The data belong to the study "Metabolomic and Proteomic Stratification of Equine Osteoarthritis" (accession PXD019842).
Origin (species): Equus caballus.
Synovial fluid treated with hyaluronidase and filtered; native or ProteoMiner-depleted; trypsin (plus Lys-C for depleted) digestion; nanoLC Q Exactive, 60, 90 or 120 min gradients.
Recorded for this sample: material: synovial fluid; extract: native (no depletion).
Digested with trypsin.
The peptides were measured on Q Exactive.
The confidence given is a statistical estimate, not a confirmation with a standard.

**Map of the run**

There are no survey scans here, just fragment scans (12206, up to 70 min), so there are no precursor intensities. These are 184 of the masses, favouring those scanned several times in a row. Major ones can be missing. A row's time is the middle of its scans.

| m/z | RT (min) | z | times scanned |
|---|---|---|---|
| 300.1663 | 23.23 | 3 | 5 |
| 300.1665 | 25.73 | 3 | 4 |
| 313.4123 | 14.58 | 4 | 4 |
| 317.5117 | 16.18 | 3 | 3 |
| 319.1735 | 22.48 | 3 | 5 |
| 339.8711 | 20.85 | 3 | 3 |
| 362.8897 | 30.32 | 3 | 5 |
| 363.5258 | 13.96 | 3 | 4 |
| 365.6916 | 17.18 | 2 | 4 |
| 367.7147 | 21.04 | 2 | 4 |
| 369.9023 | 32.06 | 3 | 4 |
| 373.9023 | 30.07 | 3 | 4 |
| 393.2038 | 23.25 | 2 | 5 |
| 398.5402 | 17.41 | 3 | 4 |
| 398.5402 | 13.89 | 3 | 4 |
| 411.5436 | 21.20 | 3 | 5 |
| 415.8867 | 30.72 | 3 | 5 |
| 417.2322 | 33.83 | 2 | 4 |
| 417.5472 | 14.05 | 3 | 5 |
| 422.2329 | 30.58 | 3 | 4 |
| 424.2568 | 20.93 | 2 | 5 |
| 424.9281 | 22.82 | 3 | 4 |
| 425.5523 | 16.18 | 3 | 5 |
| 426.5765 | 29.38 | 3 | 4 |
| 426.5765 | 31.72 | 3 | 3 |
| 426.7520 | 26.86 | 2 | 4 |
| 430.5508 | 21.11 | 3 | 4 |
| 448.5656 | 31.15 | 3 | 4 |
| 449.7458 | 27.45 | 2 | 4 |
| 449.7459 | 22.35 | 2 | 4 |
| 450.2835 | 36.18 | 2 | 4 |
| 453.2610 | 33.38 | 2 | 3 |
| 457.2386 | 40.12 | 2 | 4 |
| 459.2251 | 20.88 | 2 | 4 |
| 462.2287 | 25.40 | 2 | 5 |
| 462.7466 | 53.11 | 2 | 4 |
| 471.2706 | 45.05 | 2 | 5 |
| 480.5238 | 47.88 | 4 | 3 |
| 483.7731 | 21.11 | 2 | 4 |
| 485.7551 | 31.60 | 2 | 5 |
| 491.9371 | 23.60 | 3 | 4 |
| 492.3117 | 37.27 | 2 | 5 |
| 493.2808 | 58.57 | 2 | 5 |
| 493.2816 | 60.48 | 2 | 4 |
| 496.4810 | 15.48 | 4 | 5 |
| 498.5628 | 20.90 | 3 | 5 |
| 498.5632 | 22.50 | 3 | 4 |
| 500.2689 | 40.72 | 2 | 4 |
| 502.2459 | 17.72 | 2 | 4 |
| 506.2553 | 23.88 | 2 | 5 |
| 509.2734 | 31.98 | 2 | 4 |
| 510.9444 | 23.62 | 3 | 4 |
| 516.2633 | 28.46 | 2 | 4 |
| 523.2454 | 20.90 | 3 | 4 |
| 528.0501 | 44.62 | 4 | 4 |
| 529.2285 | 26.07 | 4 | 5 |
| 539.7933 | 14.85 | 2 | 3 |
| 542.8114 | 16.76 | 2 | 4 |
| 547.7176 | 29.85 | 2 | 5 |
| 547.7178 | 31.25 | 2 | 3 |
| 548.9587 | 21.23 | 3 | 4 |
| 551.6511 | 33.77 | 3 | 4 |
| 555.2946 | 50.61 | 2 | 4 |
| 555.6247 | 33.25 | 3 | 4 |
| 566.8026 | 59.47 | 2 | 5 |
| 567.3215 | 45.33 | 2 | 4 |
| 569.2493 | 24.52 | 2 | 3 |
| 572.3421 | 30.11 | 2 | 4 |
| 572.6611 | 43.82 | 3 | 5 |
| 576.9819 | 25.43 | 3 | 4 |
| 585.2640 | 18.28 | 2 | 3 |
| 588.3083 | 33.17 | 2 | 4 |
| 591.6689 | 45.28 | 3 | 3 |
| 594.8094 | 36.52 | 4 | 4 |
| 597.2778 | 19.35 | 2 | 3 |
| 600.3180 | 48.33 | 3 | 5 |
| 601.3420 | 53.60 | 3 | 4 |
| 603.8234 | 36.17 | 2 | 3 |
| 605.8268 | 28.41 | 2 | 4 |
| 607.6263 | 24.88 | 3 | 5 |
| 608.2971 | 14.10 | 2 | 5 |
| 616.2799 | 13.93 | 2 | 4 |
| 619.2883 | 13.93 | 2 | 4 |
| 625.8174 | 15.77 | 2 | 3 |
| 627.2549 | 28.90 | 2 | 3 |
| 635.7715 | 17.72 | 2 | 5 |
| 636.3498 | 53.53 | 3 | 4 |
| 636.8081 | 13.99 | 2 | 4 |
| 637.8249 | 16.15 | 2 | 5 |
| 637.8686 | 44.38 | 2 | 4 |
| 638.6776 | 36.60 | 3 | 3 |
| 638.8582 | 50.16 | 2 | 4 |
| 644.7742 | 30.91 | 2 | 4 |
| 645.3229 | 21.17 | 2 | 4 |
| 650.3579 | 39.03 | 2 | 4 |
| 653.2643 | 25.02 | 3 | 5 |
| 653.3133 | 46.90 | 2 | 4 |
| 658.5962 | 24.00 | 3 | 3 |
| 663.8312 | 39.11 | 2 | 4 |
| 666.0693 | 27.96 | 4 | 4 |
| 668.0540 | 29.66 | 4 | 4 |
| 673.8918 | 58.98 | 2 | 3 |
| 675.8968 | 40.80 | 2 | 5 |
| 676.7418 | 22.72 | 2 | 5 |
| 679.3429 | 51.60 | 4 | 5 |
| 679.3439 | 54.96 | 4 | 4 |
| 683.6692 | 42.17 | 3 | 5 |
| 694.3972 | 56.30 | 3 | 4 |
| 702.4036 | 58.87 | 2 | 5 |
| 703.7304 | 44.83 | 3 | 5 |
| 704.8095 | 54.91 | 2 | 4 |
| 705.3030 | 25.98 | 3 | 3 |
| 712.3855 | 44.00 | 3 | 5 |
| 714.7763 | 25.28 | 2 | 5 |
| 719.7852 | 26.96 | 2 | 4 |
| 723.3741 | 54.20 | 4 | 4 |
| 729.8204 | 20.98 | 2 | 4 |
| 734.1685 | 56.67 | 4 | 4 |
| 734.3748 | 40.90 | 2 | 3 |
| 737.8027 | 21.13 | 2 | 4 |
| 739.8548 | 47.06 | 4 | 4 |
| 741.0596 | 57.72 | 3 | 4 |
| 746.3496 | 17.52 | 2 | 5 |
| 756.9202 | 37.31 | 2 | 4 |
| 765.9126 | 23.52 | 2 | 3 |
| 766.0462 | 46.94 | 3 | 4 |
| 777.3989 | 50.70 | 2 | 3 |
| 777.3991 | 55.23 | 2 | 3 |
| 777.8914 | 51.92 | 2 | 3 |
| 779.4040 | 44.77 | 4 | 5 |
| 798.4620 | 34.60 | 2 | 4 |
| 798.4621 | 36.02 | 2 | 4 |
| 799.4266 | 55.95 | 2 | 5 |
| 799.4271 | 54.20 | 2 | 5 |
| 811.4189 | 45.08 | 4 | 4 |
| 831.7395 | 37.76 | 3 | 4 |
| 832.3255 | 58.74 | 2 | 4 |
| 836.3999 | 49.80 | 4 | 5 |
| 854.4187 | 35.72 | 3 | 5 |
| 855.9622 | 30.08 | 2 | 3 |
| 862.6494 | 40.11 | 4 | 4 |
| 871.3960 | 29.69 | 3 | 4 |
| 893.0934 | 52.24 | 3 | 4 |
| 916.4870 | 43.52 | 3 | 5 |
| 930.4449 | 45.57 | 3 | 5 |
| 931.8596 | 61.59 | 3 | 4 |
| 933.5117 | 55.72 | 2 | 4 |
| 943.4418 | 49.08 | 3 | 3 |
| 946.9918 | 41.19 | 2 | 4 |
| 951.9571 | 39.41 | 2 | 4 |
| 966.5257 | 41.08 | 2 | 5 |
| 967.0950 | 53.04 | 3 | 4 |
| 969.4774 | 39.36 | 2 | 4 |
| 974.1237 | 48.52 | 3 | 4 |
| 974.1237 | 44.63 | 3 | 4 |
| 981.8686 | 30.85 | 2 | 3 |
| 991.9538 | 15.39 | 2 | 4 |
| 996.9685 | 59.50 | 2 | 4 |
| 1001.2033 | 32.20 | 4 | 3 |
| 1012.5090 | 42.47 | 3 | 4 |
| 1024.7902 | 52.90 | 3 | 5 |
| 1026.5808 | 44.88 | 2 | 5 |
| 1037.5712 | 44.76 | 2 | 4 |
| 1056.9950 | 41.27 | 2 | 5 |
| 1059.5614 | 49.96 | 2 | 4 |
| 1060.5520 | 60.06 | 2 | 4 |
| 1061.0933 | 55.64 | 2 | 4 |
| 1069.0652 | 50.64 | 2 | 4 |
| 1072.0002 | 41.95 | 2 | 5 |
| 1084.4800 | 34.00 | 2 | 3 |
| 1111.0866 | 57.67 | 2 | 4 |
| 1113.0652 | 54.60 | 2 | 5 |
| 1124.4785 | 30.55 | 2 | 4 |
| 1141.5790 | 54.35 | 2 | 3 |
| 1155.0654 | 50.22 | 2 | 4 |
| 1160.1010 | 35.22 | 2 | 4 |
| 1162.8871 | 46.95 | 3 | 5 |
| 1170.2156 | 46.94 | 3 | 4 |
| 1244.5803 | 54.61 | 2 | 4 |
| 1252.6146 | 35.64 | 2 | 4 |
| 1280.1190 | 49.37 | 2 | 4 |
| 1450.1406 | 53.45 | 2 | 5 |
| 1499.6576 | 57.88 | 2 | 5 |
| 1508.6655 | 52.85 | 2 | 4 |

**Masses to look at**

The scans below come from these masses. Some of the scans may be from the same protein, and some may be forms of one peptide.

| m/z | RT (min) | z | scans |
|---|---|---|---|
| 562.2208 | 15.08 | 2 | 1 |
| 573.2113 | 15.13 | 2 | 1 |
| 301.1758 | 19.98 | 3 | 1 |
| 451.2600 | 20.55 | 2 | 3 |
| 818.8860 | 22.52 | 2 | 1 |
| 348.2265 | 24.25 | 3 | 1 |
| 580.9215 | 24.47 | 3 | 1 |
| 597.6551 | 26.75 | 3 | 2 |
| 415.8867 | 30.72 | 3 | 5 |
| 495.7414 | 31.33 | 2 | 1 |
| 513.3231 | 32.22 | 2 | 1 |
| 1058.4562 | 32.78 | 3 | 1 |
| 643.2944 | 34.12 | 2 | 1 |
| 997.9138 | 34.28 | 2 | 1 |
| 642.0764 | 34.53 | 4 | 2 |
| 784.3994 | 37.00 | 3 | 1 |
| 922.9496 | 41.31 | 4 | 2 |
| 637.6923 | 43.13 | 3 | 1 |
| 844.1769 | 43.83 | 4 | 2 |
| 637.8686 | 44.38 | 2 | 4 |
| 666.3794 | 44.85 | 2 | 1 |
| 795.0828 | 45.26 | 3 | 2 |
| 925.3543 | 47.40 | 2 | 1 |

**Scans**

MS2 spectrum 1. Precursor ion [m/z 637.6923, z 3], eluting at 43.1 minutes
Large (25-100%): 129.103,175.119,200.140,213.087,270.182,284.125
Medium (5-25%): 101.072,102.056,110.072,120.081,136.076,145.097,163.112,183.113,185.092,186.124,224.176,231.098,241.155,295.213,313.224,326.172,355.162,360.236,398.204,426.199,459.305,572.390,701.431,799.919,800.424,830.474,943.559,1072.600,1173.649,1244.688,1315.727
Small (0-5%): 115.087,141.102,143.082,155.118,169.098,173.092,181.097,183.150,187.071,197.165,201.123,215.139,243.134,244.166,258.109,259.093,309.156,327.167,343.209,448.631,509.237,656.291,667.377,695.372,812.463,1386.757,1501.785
ID: AKLPDAAATELEELVGKR 0.99
Peak labels: Imm-E 102.056, internal AA-CO 115.087, internal AA 143.082, internal AT-CO 145.097, internal AT 173.092, y1 175.119, b2-NH3 183.113, internal PD-CO 185.092, internal GK 186.124, internal DA 187.071, b2 200.140, internal PD 213.087, internal EL-CO 215.139, internal TE 231.098, internal EL 243.134, internal DAA 258.109, internal EE 259.093, internal LVG 270.182, internal PDA 284.125, b3-H2O 295.213, b3 313.224, internal LPD 326.172, y3-NH3 343.209, internal PDAA 355.162, y3 360.236, internal PDAAA 426.199, y4 459.305, y5 572.390, b7 667.377, y6 701.431, y15++ 799.919, y15++ iso1 800.424, y7-H2O 812.463, y7 830.474, y8 943.559, y9 1072.600, y10 1173.649, y11 1244.688, y12 1315.727, y13 1386.757, y14 1501.785

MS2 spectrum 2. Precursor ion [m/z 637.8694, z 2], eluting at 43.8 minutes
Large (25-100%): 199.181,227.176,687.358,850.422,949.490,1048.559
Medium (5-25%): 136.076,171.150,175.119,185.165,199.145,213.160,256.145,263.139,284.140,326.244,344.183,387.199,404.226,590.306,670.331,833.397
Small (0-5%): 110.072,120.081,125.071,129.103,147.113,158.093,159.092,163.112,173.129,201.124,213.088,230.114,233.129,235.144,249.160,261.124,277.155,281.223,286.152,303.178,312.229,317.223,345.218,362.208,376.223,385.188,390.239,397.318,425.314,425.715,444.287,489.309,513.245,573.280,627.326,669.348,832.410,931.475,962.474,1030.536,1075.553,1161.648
ID: LLVVYPWTQR 0.99
Peak labels: Imm-Y 136.076, y1-NH3 158.093, Imm-W 159.092, internal VV-CO 171.150, y1 175.119, internal LV-CO 185.165, internal VV 199.145, a2 199.181, internal LV 213.160, b2 227.176, internal TQ 230.114, internal YP-CO 233.129, internal VY-CO 235.144, internal PW-CO 256.145, internal YP 261.124, internal VY 263.139, internal PW 284.140, y2-NH3 286.152, y2 303.178, internal LVV 312.229, b3 326.244, y5++ 344.183, internal VVY 362.208, internal PWT 385.188, y3-NH3 387.199, a4 397.318, y3 404.226, b4 425.314, y6++ 425.715, internal PWTQ 513.245, y4-NH3 573.280, y4 590.306, y5-H2O 669.348, y5-NH3 670.331, y5 687.358, y6-H2O 832.410, y6-NH3 833.397, y6 850.422, y7-H2O 931.475, y7 949.490, y8 1048.559, y9 1161.648

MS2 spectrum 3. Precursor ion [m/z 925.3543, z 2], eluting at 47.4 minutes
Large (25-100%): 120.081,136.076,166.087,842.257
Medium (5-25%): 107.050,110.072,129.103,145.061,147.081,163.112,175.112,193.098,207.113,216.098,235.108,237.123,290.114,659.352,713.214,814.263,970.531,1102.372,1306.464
ID: C(+57.02)AC(+57.02)SN(-17.03)HEPYFGYSGAF 0.35; else none of these 0.65
Peak labels: Imm-H 110.072, Imm-F 120.081, Imm-Y 136.076, internal SG 145.061, y1 166.087, internal SGA 216.098, y2 237.123, b6 713.214, a7 814.263, b7 842.257, b9 1102.372, b11 1306.464

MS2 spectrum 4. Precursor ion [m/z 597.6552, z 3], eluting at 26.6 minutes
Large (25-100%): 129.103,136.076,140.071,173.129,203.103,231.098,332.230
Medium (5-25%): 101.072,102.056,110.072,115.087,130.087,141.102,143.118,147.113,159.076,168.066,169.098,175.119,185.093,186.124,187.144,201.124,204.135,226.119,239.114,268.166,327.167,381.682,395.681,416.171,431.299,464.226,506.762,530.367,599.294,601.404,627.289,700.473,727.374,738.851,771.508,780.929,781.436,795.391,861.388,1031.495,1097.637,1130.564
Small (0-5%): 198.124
ID: TEPQTHYYAVAVVK(+57.02)K 0.75; else none of these 0.25
Peak labels: Imm-Q 101.072, Imm-E 102.056, Imm-H 110.072, y1-H2O 129.103, y1-NH3 130.087, Imm-Y 136.076, y1 147.113, internal PQ-CO 198.124, a2 203.103, internal PQ 226.119, b2 231.098, internal TH 239.114, internal PQT 327.167, y2 332.230, y3 431.299, internal PQTH 464.226, y4 530.367, y5 601.404, internal PQTHY 627.289, y6 700.473, y7 771.508, y13++ 780.929, y13++ iso1 781.436, y9 1097.637

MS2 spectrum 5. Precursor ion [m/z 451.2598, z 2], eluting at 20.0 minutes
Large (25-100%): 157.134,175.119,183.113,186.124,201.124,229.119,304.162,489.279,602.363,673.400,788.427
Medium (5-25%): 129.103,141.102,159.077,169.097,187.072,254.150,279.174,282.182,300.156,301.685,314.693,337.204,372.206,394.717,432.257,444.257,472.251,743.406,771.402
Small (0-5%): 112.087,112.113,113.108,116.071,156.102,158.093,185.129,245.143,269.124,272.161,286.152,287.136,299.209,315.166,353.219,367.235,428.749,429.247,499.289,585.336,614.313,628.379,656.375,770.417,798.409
ID: LDAKAVER 0.99
Peak labels: Imm-R-NH3 112.087, y1-NH3 158.093, internal DA-CO 159.077, y1 175.119, internal DA 187.072, a2 201.124, b2 229.119, a3 272.161, y2-H2O 286.152, y2-NH3 287.136, internal KAV 299.209, b3 300.156, y5++ 301.685, y2 304.162, internal DAK 315.166, y6++ 337.204, y7++ 394.717, b5 499.289, y5-NH3 585.336, y5 602.363, y6-NH3 656.375, y6 673.400, y7-H2O 770.417, y7-NH3 771.402, y7 788.427

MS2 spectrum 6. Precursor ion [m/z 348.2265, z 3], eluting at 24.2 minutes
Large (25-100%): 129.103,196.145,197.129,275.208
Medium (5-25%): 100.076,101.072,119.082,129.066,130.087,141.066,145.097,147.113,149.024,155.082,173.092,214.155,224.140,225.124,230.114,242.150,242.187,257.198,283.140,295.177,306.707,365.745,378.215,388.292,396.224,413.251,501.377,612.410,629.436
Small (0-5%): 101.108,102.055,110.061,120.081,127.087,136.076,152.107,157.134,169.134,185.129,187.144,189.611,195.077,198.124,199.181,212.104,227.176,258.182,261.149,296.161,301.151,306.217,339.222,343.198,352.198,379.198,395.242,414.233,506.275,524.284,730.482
ID: QLATQIIKK 0.99
Peak labels: a1 101.072, Imm-K 101.108, y1-H2O 129.103, y1-NH3 130.087, y1 147.113, a2 214.155, b2-H2O 224.140, b2-NH3 225.124, b2 242.150, y2-H2O 257.198, y2-NH3 258.182, y2 275.208, internal ATQ-H2O 283.140, b3-H2O 295.177, b3-NH3 296.161, internal ATQ 301.151, y5-NH3++ 306.707, internal TQI 343.198, y6++ 365.745, y3 388.292, b4-H2O 396.224, b4 414.233, y4 501.377, b5-H2O 524.284, y5-NH3 612.410, y5 629.436, y6 730.482

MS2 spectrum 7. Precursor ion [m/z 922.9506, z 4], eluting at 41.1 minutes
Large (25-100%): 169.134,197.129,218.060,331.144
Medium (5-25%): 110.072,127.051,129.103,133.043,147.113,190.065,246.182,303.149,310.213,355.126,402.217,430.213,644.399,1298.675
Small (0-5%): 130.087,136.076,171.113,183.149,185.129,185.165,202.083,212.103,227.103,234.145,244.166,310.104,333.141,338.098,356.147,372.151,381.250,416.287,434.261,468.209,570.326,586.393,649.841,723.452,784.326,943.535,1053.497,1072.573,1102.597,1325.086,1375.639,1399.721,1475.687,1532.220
ID: C(+57.02)GLVPVLAEN(+0.98)YETRPGSAC(+57.02)VDTPEEGYHAVAVVK 0.75; else none of these 0.25
Peak labels: Imm-H 110.072, y1-H2O 129.103, y1-NH3 130.087, a1 133.043, Imm-Y 136.076, y1 147.113, internal VP-CO 169.134, internal GL 171.113, internal LA 185.129, a2 190.065, internal VP 197.129, b2 218.060, internal PE 227.103, y2 246.182, a3 303.149, internal LVP 310.213, b3 331.144, internal PEE 356.147, internal PVLA 381.250, a4 402.217, y4 416.287, b4 430.213, y6 586.393, y12++ 649.841, y7 723.452, y9 943.535, y10 1072.573, y12 1298.675, y25++ 1375.639, y13 1399.721, y27++ 1475.687, y28++ 1532.220

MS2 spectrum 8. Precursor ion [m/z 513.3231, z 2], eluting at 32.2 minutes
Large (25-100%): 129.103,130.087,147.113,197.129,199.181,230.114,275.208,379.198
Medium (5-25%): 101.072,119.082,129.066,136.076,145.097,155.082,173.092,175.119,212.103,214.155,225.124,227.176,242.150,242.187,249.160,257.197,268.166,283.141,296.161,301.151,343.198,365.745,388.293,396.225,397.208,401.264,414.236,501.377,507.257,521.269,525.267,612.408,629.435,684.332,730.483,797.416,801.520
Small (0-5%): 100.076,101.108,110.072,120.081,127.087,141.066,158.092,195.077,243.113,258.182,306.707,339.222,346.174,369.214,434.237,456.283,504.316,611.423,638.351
Compared with scan 6, the neutral mass is about 17.03 Da lighter. Recurring here: scan 6's y1, y2, y3, y4, y5, y6 and y6++. Moved by the same mass: that scan's b2 to 225.124, b4 to 397.208.
ID: (-17.03)-QLATQIIKK 0.99
Peak labels: Imm-Q 101.072, Imm-K 101.108, y1-H2O 129.103, y1-NH3 130.087, internal AT-CO 145.097, y1 147.113, internal AT-H2O 155.082, internal AT 173.092, a2 197.129, internal II-CO 199.181, internal TQ-H2O 212.103, internal QI-CO 214.155, b2 225.124, internal II 227.176, internal TQ 230.114, internal QI 242.150, internal IK 242.187, y2-H2O 257.197, y2-NH3 258.182, a3 268.166, y2 275.208, internal ATQ-H2O 283.141, b3 296.161, internal ATQ 301.151, y5-NH3++ 306.707, internal TQI 343.198, y6++ 365.745, a4 369.214, b4-H2O 379.198, y3 388.293, b4 397.208, y7++ 401.264, internal LATQ 414.236, internal TQII 456.283, y4 501.377, prec-H2O++ 504.316, b5-H2O 507.257, b5 525.267, y5-NH3 612.408, y5 629.435, b6 638.351, y6 730.483, y7 801.520

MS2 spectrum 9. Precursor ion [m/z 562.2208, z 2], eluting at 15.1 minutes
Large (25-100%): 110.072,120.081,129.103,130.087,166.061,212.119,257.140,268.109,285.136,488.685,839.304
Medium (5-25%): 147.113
ID: FHDC(+57.02)C(+57.02)QEK 0.90
Peak labels: Imm-H 110.072, Imm-F 120.081, y1-H2O 129.103, y1-NH3 130.087, y1 147.113, a2 257.140, b2 285.136, y7++ 488.685, y6 839.304

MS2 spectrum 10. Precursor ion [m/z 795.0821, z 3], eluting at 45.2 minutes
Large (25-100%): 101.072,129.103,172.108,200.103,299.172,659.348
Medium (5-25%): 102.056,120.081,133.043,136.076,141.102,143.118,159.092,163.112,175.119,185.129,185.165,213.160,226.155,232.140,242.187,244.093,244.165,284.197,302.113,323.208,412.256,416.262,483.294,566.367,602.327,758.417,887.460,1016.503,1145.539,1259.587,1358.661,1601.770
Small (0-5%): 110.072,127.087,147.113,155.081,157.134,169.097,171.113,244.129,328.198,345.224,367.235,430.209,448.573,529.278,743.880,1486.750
ID: (+57.02)-AAVLALWDKVNEEEVGGEALGR 0.75; else none of these 0.25
Peak labels: a1 101.072, Imm-E 102.056, internal AV-CO 143.118, internal LA-CO 157.134, Imm-W 159.092, internal AV 171.113, a2 172.108, y1 175.119, internal LA 185.129, internal VL-CO 185.165, b2 200.103, internal VL 213.160, y2 232.140, internal NE 244.093, internal DK 244.129, internal AVL 284.197, b3 299.172, internal WD 302.113, y3-NH3 328.198, y3 345.224, b4 412.256, y4 416.262, internal WDK 430.209, b5 483.294, internal WDKV 529.278, y6 602.327, y7 659.348, y14++ 743.880, y8 758.417, y9 887.460, y10 1016.503, y11 1145.539, y12 1259.587, y13 1358.661, y14 1486.750, y15 1601.770

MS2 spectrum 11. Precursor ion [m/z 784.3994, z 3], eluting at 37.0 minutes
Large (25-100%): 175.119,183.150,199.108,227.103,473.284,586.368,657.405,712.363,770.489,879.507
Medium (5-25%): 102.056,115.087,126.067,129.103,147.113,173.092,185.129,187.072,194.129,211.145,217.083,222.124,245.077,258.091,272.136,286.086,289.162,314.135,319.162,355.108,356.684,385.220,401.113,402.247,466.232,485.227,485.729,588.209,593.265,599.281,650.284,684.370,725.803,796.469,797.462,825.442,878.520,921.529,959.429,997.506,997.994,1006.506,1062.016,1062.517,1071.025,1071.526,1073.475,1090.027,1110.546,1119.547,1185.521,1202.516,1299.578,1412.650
ID: unassigned

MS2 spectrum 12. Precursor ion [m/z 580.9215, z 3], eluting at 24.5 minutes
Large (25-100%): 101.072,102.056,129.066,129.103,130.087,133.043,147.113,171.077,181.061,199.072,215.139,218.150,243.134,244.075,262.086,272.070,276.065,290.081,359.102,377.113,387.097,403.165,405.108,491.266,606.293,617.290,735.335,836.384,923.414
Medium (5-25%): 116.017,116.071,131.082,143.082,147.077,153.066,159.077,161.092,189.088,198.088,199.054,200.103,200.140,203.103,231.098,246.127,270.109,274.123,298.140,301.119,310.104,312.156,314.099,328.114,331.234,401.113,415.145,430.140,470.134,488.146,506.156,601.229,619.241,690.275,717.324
ID: IEC(+57.02)ESAQSTEDC(+57.02)IAK 0.99
Peak labels: Imm-Q 101.072, Imm-E 102.056, y1-H2O 129.103, y1-NH3 130.087, Imm-C(cam) 133.043, y1 147.113, y2-H2O 200.140, a2 215.139, y2 218.150, b2 243.134, y3 331.234, internal C(+57.02)ES-H2O 359.102, internal C(+57.02)ES 377.113, internal EDC(+57.02)-H2O 387.097, b3 403.165, internal EDC(+57.02) 405.108, y4 491.266, internal EC(+57.02)ES 506.156, b5-H2O 601.229, y5 606.293, b5 619.241, b6 690.275, y6-H2O 717.324, y6 735.335, y7 836.384, y8 923.414

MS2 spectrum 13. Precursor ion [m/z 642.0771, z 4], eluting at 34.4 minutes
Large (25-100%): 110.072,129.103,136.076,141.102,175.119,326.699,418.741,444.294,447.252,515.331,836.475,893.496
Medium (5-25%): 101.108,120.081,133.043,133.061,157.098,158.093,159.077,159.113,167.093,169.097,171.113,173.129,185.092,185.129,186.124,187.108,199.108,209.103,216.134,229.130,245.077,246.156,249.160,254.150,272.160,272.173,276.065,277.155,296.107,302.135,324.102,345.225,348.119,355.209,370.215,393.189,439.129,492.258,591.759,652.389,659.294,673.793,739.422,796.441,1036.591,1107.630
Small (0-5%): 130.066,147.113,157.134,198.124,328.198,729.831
ID: KSVDEYK(+57.02)DC(+57.02)YLASIPSHAVVAR 0.25; else KSVDE(+57.02)YKDC(+57.02)YLASIPSHAVVAR 0.20; else KSVDEYKD(+57.02)C(+57.02)YLASIPSHAVVAR 0.15; else KSVD(+57.02)EYKDC(+57.02)YLASIPSHAVVAR 0.10; else none of these 0.30
Peak labels for the first candidate: a1 101.108, Imm-H 110.072, Imm-C(cam) 133.043, Imm-Y 136.076, internal PS-CO 157.098, internal LA-CO 157.134, y1-NH3 158.093, internal AS 159.077, internal SV-CO 159.113, internal SV-H2O 169.097, internal AV 171.113, y1 175.119, internal PS 185.092, internal LA 185.129, internal SV 187.108, b2-H2O 198.124, b2-NH3 199.108, internal HA 209.103, b2 216.134, y2-NH3 229.130, internal DE 245.077, y2 246.156, internal YL-CO 249.160, internal LAS-H2O 254.150, internal LAS 272.160, internal DC(+57.02) 276.065, internal YL 277.155, internal C(+57.02)Y-CO 296.107, internal SVD 302.135, internal C(+57.02)Y 324.102, y6++ 326.699, y3-NH3 328.198, y3 345.225, y7++ 370.215, internal PSHA 393.189, y8++ 418.741, internal DC(+57.02)Y 439.129, y4 444.294, internal PSHAV 492.258, y5 515.331, b9++ 591.759, y6 652.389, b11++ 729.831, y7 739.422, y8 836.475, y10 1036.591, y11 1107.630

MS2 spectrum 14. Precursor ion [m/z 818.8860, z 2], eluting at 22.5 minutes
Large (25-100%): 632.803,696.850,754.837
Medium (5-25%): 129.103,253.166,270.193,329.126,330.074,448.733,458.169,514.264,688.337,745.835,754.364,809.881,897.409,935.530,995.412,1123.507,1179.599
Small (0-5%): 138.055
ID: EDIRPEVPKDEC(+57.02)K + a sodium ion in place of a proton (+21.982 Da) (site open) 0.90
Peak labels: y1-H2O 129.103, internal IR 270.193, y3 458.169, b4 514.264, y11-NH3++ 688.337, y11++ 696.850, b12++ 745.835, y12++ 754.364, prec-H2O++ 809.881, y7 897.409, y9 1123.507, b10 1179.599

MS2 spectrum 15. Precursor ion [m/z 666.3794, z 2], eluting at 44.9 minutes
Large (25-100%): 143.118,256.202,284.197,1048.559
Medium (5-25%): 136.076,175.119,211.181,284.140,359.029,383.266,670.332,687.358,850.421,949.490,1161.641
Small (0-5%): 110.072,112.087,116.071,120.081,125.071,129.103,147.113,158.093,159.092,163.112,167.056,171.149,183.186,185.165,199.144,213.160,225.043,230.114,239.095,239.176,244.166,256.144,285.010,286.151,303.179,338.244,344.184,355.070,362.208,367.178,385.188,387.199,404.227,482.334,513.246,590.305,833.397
Against scan 2, this peptide measures about 57.02 Da heavier. The peaks in common include that scan's y3, y4, y5, y5++, y6, y7, y8 and y9. Moved by the same mass: scan 2's b2 to 284.197, b3 to 383.266, b4 to 482.334.
ID: (+57.02)-LLVVYPWTQR 0.85; else none of these 0.15
Peak labels: Imm-R-NH3 112.087, Imm-Y 136.076, a1 143.118, y1-NH3 158.093, Imm-W 159.092, internal VV-CO 171.149, y1 175.119, internal LV-CO 185.165, internal VV 199.144, internal LV 213.160, internal TQ 230.114, internal PW-CO 256.144, a2 256.202, internal PW 284.140, b2 284.197, y2-NH3 286.151, y2 303.179, y5++ 344.184, internal VVY 362.208, internal PWT-H2O 367.178, b3 383.266, internal PWT 385.188, y3-NH3 387.199, y3 404.227, b4 482.334, internal PWTQ 513.246, y4 590.305, y5-NH3 670.332, y5 687.358, y6-NH3 833.397, y6 850.421, y7 949.490, y8 1048.559, y9 1161.641

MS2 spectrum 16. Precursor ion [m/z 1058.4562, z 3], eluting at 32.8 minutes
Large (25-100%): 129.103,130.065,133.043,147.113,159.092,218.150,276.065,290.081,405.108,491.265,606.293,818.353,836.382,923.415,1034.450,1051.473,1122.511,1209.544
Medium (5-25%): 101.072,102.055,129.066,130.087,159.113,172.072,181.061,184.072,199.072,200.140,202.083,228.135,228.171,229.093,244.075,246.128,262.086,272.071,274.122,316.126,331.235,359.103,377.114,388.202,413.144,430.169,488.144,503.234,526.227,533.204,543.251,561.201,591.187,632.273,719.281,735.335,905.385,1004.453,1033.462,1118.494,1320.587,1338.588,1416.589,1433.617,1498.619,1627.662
Against scan 12, the neutral mass is about 1432.60 Da heavier. Recurring here: that scan's y1, y2, y3, y4, y5, y6, y7 and y8.
ID: VKC(+57.02)DEWSVNSGGNIEC(+57.02)ESAQSTEDC(+57.02)IAK 0.99
Peak labels: Imm-Q 101.072, Imm-E 102.055, y1-H2O 129.103, y1-NH3 130.087, Imm-C(cam) 133.043, y1 147.113, Imm-W 159.092, internal GN 172.072, internal NS-H2O 184.072, y2-H2O 200.140, internal NS 202.083, y2 218.150, internal NI 228.135, b2 228.171, internal GGN 229.093, internal C(+57.02)I-CO 246.128, internal EC(+57.02)-CO 262.086, internal EC(+57.02)-H2O 272.071, internal C(+57.02)I 274.122, internal C(+57.02)D 276.065, internal EC(+57.02) 290.081, internal NSGG 316.126, y3 331.235, internal C(+57.02)ES-H2O 359.103, internal C(+57.02)ES 377.114, b3 388.202, internal C(+57.02)DE 405.108, y4 491.265, b4 503.234, internal KC(+57.02)DE 533.204, internal C(+57.02)DEW 591.187, y5 606.293, b5 632.273, y6 735.335, b6 818.353, y7 836.382, b7 905.385, y8 923.415, b8 1004.453, y9-H2O 1033.462, y9-NH3 1034.450, y9 1051.473, b9 1118.494, y10 1122.511, y11 1209.544, y12-H2O 1320.587, y12 1338.588, b13-NH3 1416.589, b13 1433.617, y13 1498.619, y14 1627.662

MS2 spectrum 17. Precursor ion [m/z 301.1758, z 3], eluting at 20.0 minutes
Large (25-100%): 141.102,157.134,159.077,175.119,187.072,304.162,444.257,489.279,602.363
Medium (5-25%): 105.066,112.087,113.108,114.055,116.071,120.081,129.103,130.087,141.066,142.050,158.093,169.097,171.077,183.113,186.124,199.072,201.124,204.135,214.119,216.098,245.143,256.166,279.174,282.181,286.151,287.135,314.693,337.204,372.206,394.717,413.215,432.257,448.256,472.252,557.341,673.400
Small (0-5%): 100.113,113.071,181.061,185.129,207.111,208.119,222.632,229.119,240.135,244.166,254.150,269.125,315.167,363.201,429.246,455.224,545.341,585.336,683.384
Same neutral mass as scan 5, in a different charge state and at about the same time. Shared peaks include that scan's b2, y1, y2, y5, y6, y6++ and y7++.
ID: LDAKAVER 0.98
Peak labels: Imm-R-NH3 112.087, y1-NH3 158.093, y1 175.119, a2 201.124, b2 229.119, y2-H2O 286.151, y2-NH3 287.135, y2 304.162, internal DAK 315.167, y6++ 337.204, y7++ 394.717, y5-NH3 585.336, y5 602.363, y6 673.400

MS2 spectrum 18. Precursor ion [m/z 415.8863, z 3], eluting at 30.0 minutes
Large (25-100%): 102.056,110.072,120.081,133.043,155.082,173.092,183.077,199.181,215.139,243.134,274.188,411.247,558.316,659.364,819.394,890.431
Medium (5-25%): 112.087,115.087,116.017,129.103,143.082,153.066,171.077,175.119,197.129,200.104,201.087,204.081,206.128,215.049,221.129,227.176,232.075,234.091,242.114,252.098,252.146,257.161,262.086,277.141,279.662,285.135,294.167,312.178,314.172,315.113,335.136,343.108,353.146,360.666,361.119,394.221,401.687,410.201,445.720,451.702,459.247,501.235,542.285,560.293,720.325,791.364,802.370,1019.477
ID: LLEAC(+57.02)TFHRV 0.99
Peak labels: Imm-E 102.056, Imm-H 110.072, Imm-R-NH3 112.087, Imm-F 120.081, Imm-C(cam) 133.043, internal EA-CO 173.092, internal EA-H2O 183.077, a2 199.181, internal EA 201.087, internal AC(+57.02)-CO 204.081, y3++ 206.128, internal LE-CO 215.139, b2 227.176, internal AC(+57.02) 232.075, internal C(+57.02)T-CO 234.091, internal LE 243.134, y2-NH3 257.161, internal C(+57.02)T 262.086, y2 274.188, y4++ 279.662, internal FH 285.135, internal HR 294.167, internal LEA 314.172, internal EAC(+57.02)-H2O 343.108, internal EAC(+57.02) 361.119, y3-NH3 394.221, y6-NH3++ 401.687, y6++ 410.201, y3 411.247, y7++ 445.720, y8-H2O++ 501.235, internal TFHR 542.285, y4 558.316, y5 659.364, y6-NH3 802.370, y6 819.394, y7 890.431, y8 1019.477

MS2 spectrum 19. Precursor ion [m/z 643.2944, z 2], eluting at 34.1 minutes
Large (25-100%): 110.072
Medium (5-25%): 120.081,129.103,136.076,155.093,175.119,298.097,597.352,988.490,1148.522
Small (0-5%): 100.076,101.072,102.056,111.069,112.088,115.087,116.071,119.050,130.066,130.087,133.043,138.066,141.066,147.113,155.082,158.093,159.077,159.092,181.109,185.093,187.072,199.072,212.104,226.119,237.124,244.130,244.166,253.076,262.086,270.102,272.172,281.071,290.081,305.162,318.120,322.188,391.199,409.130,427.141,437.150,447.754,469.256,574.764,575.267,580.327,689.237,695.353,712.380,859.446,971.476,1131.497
ID: HC(+57.02)EFDKFFR 0.99
Peak labels: Imm-E 102.056, Imm-H 110.072, Imm-R-NH3 112.088, Imm-F 120.081, Imm-C(cam) 133.043, y1-NH3 158.093, y1 175.119, internal DK 244.130, internal C(+57.02)E-CO 262.086, a2 270.102, internal C(+57.02)E 290.081, b2 298.097, y2-NH3 305.162, y2 322.188, internal FDK 391.199, b3-H2O 409.130, b3 427.141, internal C(+57.02)EF 437.150, y3 469.256, y8++ 574.764, y8++ iso1 575.267, y4-NH3 580.327, y4 597.352, b5 689.237, y5-NH3 695.353, y5 712.380, y6 859.446, y7 988.490, y8-NH3 1131.497, y8 1148.522

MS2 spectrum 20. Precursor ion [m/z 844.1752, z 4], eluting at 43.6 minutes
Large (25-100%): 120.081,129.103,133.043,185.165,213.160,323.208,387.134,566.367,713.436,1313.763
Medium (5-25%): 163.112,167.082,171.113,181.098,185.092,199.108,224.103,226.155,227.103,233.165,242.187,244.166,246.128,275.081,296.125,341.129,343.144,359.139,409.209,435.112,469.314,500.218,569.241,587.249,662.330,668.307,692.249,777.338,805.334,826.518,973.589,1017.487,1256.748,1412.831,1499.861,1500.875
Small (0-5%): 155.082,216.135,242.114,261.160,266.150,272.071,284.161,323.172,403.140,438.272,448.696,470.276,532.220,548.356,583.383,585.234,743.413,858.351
ID: IVIKEC(+57.02)GGC(+57.02)PTC(+57.02)PEC(+57.02)LSVGPSVFIFPPKPK 0.90
Peak labels: Imm-F 120.081, y1-H2O 129.103, Imm-C(cam) 133.043, internal GP 155.082, internal PS-H2O 167.082, internal PT-CO 171.113, internal PT-H2O 181.098, internal PS 185.092, a2 185.165, internal PT 199.108, b2 213.160, internal GPS-H2O 224.103, y2-H2O 226.155, internal PE 227.103, internal FI-CO 233.165, internal GPS 242.114, internal IK 242.187, y2 244.166, internal FI 261.160, internal PSV-H2O 266.150, internal C(+57.02)GG 275.081, internal PSV 284.161, internal PPK 323.208, internal C(+57.02)PT-H2O 341.129, internal C(+57.02)PT 359.139, internal C(+57.02)PE 387.134, internal C(+57.02)GGC(+57.02) 435.112, y4 469.314, internal FPPK 470.276, internal PEC(+57.02)L 500.218, y5 566.367, b5 583.383, internal PTC(+57.02)PE 585.234, internal PEC(+57.02)LS 587.249, y6 713.436, b6 743.413, y7 826.518, y8 973.589, b9 1017.487, y11 1256.748, y12 1313.763, y13 1412.831, y14 1499.861, y14 iso1 1500.875

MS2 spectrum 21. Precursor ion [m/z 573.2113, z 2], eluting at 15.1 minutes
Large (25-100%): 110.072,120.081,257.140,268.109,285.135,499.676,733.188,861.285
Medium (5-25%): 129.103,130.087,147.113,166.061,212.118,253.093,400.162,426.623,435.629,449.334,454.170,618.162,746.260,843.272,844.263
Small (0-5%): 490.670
Compared with scan 9, the neutral mass is about 21.98 Da heavier. Recurring here: scan 9's b2 and y1. Moved by the same mass, divided by the ion's charge: scan 9's y6 to 861.285, y7++ to 499.676.
ID: FHDC(+57.02)C(+57.02)QEK with a sodium ion in place of a proton (+21.982 Da) (unlocalised) 0.90
Peak labels: Imm-H 110.072, Imm-F 120.081, y1-H2O 129.103, y1-NH3 130.087, y1 147.113, internal HD 253.093, a2 257.140, b2 285.135, b3 400.162, y7-H2O++ 490.670, y7++ 499.676, y5 746.260, y6-H2O 843.272, y6-NH3 844.263, y6 861.285

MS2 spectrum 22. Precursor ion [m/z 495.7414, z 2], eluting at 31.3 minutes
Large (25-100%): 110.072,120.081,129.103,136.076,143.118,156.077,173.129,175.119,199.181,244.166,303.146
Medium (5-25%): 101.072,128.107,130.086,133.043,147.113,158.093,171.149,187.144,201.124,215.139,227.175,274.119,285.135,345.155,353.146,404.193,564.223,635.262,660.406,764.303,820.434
Against scan 18, this peptide measures about 255.17 Da lighter. Recurring here: that scan's b2. Moved by the same mass: scan 18's y3 to 156.077 (y1 here), y4 to 303.146 (y2 here), y5 to 404.193 (y3 here), y6 to 564.223 (y4 here), y7 to 635.262 (y5 here).
ID: LLEAC(+57.02)TFH 0.99
Peak labels: Imm-H 110.072, Imm-F 120.081, Imm-C(cam) 133.043, y1 156.077, a2 199.181, b2 227.175, y2-H2O 285.135, y2 303.146, y3 404.193, y4 564.223, y5 635.262, y6 764.303

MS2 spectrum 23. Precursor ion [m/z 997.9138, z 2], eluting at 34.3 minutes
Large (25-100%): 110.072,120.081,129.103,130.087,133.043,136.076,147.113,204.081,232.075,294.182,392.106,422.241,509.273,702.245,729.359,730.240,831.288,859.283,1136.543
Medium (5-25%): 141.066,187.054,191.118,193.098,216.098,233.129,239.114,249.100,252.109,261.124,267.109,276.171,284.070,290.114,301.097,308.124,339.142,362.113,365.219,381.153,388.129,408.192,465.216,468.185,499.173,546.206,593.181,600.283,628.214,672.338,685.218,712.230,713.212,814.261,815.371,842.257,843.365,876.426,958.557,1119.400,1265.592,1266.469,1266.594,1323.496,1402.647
ID: C(+57.02)AC(+57.02)SNHEPYFGYSGAFK 0.99
Peak labels: Imm-H 110.072, Imm-F 120.081, y1-H2O 129.103, y1-NH3 130.087, a1 133.043, Imm-Y 136.076, y1 147.113, a2 204.081, internal SGA 216.098, b2 232.075, internal PY-CO 233.129, internal HE-CO 239.114, internal HE-H2O 249.100, internal NH 252.109, internal PY 261.124, internal HE 267.109, y2-H2O 276.171, internal GYS-H2O 290.114, y2 294.182, internal GYS 308.124, internal SNH 339.142, internal C(+57.02)SN 362.113, y3 365.219, internal NHE 381.153, b3 392.106, internal PYF 408.192, y4 422.241, internal PYFG 465.216, internal SNHE 468.185, internal C(+57.02)SNH 499.173, y5 509.273, b5 593.181, y6 672.338, a6 702.245, b6-H2O 712.230, b6-NH3 713.212, y7 729.359, b6 730.240, a7 831.288, b7-NH3 842.257, b7 859.283, y8 876.426, b9 1119.400, y10 1136.543, y11 1265.592, b10 1266.469, y11 iso1 1266.594, b11 1323.496, y12 1402.647

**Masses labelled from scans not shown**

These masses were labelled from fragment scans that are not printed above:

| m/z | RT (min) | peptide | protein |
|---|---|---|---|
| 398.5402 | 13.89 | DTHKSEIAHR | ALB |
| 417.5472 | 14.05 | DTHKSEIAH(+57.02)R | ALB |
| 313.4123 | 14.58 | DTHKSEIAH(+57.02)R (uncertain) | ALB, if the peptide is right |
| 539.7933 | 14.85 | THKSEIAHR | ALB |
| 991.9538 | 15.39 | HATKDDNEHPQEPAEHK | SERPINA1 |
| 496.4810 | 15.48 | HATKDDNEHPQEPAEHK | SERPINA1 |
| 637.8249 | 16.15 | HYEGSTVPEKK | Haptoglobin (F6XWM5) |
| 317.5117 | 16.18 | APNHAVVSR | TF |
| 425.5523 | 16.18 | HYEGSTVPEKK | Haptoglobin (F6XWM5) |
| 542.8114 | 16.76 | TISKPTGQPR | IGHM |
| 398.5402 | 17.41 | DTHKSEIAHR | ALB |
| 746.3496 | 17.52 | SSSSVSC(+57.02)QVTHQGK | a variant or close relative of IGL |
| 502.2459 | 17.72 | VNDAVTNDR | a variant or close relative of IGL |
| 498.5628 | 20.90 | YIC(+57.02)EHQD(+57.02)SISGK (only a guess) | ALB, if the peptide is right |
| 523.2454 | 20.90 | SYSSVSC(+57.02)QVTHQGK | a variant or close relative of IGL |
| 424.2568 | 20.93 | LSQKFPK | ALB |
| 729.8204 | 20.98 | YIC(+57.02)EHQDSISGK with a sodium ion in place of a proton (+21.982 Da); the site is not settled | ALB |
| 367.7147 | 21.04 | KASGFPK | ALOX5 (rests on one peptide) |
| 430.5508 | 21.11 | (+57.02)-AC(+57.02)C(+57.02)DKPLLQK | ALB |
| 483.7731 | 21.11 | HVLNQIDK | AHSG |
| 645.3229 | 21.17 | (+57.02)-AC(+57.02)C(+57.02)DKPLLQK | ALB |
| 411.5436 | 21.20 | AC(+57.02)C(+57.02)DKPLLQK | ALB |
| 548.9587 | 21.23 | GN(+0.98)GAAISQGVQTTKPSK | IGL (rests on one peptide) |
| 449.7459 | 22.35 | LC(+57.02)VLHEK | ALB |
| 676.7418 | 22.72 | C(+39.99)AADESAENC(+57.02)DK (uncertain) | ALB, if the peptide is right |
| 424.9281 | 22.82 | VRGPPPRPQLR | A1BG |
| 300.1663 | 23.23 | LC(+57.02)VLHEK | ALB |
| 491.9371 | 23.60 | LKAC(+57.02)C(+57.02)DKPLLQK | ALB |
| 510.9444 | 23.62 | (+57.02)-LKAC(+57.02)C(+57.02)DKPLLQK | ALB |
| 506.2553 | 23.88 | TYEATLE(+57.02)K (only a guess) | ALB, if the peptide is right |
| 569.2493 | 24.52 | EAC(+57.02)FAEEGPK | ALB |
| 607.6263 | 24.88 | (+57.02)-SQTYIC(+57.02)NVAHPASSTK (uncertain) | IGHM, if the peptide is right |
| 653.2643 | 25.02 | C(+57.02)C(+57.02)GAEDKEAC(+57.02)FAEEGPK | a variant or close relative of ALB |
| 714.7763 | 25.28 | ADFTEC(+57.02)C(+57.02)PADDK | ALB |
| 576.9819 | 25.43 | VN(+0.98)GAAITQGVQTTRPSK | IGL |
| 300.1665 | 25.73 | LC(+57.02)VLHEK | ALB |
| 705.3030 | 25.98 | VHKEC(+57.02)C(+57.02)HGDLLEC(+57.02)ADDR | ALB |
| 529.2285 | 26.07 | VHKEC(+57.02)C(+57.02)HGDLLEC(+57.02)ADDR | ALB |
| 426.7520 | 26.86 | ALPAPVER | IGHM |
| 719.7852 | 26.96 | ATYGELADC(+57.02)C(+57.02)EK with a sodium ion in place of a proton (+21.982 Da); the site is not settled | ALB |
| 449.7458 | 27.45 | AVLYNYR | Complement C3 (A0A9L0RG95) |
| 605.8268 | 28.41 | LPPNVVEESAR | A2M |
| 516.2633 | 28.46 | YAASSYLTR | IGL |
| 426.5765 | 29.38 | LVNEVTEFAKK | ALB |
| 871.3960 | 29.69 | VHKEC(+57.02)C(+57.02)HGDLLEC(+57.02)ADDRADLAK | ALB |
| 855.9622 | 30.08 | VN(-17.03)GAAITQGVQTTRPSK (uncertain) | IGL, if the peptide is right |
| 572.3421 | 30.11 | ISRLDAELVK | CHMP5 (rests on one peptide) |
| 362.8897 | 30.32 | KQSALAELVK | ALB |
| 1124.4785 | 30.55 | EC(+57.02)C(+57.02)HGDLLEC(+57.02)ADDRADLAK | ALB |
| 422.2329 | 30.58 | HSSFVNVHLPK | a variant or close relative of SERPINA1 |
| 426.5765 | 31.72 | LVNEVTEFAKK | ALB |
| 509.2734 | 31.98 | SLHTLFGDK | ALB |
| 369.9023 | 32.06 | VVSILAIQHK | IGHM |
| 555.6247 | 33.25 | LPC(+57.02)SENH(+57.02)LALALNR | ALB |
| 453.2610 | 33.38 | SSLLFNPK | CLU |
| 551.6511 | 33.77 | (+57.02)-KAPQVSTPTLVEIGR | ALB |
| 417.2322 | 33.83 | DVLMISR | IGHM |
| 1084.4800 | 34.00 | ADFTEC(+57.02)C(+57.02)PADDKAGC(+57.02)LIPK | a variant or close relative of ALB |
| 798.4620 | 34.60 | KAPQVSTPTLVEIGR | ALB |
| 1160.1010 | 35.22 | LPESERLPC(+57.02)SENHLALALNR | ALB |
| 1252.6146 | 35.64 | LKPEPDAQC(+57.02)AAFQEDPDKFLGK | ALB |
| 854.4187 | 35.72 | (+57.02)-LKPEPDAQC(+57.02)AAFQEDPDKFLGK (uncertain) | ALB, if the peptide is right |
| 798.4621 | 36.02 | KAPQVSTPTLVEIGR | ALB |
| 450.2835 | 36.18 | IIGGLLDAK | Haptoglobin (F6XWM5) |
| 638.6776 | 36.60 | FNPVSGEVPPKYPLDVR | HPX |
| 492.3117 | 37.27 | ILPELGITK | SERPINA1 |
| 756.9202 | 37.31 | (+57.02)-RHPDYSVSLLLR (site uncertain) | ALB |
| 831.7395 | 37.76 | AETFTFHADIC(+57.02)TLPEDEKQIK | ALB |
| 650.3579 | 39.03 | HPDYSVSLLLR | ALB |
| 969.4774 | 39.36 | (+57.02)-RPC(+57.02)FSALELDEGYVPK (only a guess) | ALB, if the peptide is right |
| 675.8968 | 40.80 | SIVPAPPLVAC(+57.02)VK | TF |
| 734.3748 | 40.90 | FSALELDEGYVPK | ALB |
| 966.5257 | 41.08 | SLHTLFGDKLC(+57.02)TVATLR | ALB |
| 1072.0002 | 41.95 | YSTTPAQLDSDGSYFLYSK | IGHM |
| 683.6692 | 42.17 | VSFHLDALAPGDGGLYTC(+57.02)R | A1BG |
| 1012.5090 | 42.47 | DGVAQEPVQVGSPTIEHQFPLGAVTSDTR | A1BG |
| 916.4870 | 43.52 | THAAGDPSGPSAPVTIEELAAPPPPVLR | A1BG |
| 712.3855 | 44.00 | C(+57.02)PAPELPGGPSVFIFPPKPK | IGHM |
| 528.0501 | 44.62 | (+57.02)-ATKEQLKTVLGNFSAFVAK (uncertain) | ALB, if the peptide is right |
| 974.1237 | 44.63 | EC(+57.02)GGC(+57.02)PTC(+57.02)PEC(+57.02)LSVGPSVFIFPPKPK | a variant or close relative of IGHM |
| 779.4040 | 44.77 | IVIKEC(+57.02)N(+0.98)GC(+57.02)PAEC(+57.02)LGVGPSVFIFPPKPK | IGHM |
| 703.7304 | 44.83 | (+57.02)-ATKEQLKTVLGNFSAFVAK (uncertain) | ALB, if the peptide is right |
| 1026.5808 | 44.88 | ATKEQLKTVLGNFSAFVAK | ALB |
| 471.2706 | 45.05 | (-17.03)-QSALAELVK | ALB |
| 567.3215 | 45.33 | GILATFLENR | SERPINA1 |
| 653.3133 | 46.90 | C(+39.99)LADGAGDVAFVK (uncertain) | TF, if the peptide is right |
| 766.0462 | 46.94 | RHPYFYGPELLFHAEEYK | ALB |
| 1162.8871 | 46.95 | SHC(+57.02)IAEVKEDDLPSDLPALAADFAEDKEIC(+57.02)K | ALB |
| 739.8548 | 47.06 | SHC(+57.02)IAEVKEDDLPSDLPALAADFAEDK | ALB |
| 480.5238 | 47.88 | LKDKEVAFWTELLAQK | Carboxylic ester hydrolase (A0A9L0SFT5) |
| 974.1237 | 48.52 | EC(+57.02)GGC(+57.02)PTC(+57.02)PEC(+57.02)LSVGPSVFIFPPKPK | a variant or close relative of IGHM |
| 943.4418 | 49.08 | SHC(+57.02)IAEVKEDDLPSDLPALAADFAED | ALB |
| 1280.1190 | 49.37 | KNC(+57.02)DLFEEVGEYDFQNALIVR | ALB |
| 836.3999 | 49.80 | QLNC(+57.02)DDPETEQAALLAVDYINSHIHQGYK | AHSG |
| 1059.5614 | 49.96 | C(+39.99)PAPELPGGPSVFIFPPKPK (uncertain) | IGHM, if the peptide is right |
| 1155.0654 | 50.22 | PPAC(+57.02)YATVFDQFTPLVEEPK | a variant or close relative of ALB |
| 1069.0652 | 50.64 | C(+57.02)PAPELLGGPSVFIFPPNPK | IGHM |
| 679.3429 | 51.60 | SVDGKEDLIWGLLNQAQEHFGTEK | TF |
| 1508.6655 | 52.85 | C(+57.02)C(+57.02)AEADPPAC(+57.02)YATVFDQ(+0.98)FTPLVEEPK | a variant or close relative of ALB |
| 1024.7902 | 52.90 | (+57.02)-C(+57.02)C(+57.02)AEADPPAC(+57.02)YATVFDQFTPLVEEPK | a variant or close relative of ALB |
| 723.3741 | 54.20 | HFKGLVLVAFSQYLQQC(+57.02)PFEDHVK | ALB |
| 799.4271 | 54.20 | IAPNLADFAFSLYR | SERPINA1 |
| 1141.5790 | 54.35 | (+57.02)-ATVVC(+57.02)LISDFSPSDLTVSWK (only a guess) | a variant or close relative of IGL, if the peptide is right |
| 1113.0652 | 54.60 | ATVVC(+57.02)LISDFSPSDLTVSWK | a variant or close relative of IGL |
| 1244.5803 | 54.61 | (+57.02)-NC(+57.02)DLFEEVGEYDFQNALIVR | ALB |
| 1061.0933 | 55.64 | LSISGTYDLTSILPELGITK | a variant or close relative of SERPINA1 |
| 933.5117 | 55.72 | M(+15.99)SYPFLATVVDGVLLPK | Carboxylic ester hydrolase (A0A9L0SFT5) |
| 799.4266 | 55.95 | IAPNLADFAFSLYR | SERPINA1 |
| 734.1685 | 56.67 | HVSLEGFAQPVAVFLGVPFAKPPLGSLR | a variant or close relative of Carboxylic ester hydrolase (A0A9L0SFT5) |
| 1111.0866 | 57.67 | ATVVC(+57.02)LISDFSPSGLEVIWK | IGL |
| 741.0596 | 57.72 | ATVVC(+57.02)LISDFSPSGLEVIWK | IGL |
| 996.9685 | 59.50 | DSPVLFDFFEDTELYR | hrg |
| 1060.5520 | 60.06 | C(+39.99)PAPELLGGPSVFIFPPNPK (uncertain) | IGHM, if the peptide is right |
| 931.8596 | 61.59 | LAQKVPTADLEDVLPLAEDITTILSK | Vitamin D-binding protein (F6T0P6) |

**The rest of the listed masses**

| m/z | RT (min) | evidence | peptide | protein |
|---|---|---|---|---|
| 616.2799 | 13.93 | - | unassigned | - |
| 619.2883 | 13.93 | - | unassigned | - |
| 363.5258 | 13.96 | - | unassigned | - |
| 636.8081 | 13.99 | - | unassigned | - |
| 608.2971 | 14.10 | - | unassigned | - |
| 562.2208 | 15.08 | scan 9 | FHDC(+57.02)C(+57.02)QEK | Vitamin D-binding protein (F6T0P6) |
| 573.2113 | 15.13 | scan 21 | FHDC(+57.02)C(+57.02)QEK, carrying a sodium ion in place of a proton (+21.982 Da) at an undetermined site | Vitamin D-binding protein (F6T0P6) |
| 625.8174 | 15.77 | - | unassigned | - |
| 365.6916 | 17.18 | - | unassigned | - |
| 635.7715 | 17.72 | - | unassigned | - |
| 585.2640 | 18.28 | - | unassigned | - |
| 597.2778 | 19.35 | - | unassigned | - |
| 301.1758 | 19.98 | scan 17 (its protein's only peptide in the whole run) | LDAKAVER | CDADC1 (rests on one peptide) |
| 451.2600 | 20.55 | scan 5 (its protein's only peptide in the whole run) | LDAKAVER | CDADC1 (rests on one peptide) |
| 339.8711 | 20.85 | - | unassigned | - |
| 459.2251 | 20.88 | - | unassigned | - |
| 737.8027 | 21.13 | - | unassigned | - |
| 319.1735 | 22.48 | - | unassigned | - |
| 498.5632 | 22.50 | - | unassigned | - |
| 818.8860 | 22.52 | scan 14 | EDIRPEVPKDEC(+57.02)K and a sodium ion in place of a proton (+21.982 Da), position not fixed by the fragments | TF |
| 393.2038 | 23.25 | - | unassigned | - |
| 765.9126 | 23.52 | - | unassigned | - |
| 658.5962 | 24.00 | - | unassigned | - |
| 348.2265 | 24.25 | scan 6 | QLATQIIKK | ITIH1 |
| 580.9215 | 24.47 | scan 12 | IEC(+57.02)ESAQSTEDC(+57.02)IAK | TF |
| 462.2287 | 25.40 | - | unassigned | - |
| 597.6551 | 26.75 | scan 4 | TEPQTHYYAVAVVK(+57.02)K (uncertain) | TF, if the peptide is right |
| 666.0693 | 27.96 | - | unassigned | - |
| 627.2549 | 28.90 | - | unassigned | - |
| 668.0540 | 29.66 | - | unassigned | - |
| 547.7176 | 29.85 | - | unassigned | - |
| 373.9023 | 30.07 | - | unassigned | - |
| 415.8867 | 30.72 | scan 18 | LLEAC(+57.02)TFHRV | TF |
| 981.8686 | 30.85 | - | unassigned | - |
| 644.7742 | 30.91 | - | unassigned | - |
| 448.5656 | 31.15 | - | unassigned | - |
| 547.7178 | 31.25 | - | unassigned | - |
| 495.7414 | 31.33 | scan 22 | LLEAC(+57.02)TFH | TF |
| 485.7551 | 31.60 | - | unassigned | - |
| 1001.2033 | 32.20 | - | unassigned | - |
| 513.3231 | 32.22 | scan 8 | (-17.03)-QLATQIIKK | ITIH1 |
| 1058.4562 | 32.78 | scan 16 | VKC(+57.02)DEWSVNSGGNIEC(+57.02)ESAQSTEDC(+57.02)IAK | TF |
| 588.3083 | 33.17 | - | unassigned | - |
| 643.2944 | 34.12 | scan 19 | HC(+57.02)EFDKFFR | TF |
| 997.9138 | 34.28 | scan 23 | C(+57.02)AC(+57.02)SNHEPYFGYSGAFK | TF |
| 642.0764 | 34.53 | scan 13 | KSVDEYK(+57.02)DC(+57.02)YLASIPSHAVVAR (only a guess) | TF, if the peptide is right |
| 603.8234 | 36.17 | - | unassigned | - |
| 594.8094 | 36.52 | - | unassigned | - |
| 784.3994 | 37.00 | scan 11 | unassigned | - |
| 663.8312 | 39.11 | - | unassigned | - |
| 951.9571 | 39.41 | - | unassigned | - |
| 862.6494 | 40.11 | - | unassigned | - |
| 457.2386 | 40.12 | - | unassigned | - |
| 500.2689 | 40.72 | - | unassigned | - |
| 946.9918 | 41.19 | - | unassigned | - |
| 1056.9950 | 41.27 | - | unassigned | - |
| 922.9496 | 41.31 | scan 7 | C(+57.02)GLVPVLAEN(+0.98)YETRPGSAC(+57.02)VDTPEEGYHAVAVVK (uncertain) | a variant or close relative of TF, if the peptide is right |
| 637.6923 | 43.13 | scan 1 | AKLPDAAATELEELVGKR | Vitamin D-binding protein (F6T0P6) |
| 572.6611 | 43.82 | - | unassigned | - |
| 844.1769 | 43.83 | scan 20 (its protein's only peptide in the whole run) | IVIKEC(+57.02)GGC(+57.02)PTC(+57.02)PEC(+57.02)LSVGPSVFIFPPKPK | Ig-like domain-containing protein (H9GZT5) (rests on one peptide) |
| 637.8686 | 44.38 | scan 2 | LLVVYPWTQR | HBB (or a close relative) |
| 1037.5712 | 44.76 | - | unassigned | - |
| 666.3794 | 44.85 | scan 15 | (+57.02)-LLVVYPWTQR | HBB (or a close relative) |
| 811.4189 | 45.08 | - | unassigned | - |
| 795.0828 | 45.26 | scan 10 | (+57.02)-AAVLALWDKVNEEEVGGEALGR (uncertain) | HBB (or a close relative), if the peptide is right |
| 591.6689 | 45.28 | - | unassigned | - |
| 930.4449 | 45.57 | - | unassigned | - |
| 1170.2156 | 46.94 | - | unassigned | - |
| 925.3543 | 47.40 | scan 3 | C(+57.02)AC(+57.02)SN(-17.03)HEPYFGYSGAF (only a guess) | TF, if the peptide is right |
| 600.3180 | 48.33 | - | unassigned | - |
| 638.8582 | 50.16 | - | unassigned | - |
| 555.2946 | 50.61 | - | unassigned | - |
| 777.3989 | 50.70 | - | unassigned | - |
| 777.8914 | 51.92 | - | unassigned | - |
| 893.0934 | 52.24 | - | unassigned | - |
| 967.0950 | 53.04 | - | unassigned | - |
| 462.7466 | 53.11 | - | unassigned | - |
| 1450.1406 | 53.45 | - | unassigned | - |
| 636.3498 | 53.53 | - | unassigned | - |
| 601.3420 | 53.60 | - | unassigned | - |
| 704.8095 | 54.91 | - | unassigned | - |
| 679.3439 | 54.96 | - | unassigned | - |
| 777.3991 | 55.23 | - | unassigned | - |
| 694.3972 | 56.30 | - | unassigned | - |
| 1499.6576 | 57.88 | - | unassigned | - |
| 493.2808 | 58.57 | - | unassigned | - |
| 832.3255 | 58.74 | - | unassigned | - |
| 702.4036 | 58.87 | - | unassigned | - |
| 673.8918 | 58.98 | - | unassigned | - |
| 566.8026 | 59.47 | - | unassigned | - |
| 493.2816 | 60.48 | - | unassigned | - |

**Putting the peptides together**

- Scans 1, 9 and 21: 2 peptides of Vitamin D-binding protein (GC, F6T0P6). These scans cover residues 310-317 and 442-459 of its 488 residues.
- Scans 12, 14, 16, 18, 19, 22 and 23: 7 peptides of Serotransferrin (TF, P27425). These scans cover residues 198-214, 349-361, 374-401, 497-505 and 697-706 of its 706 residues. Scans 3, 4, 7 and 13 may belong here too.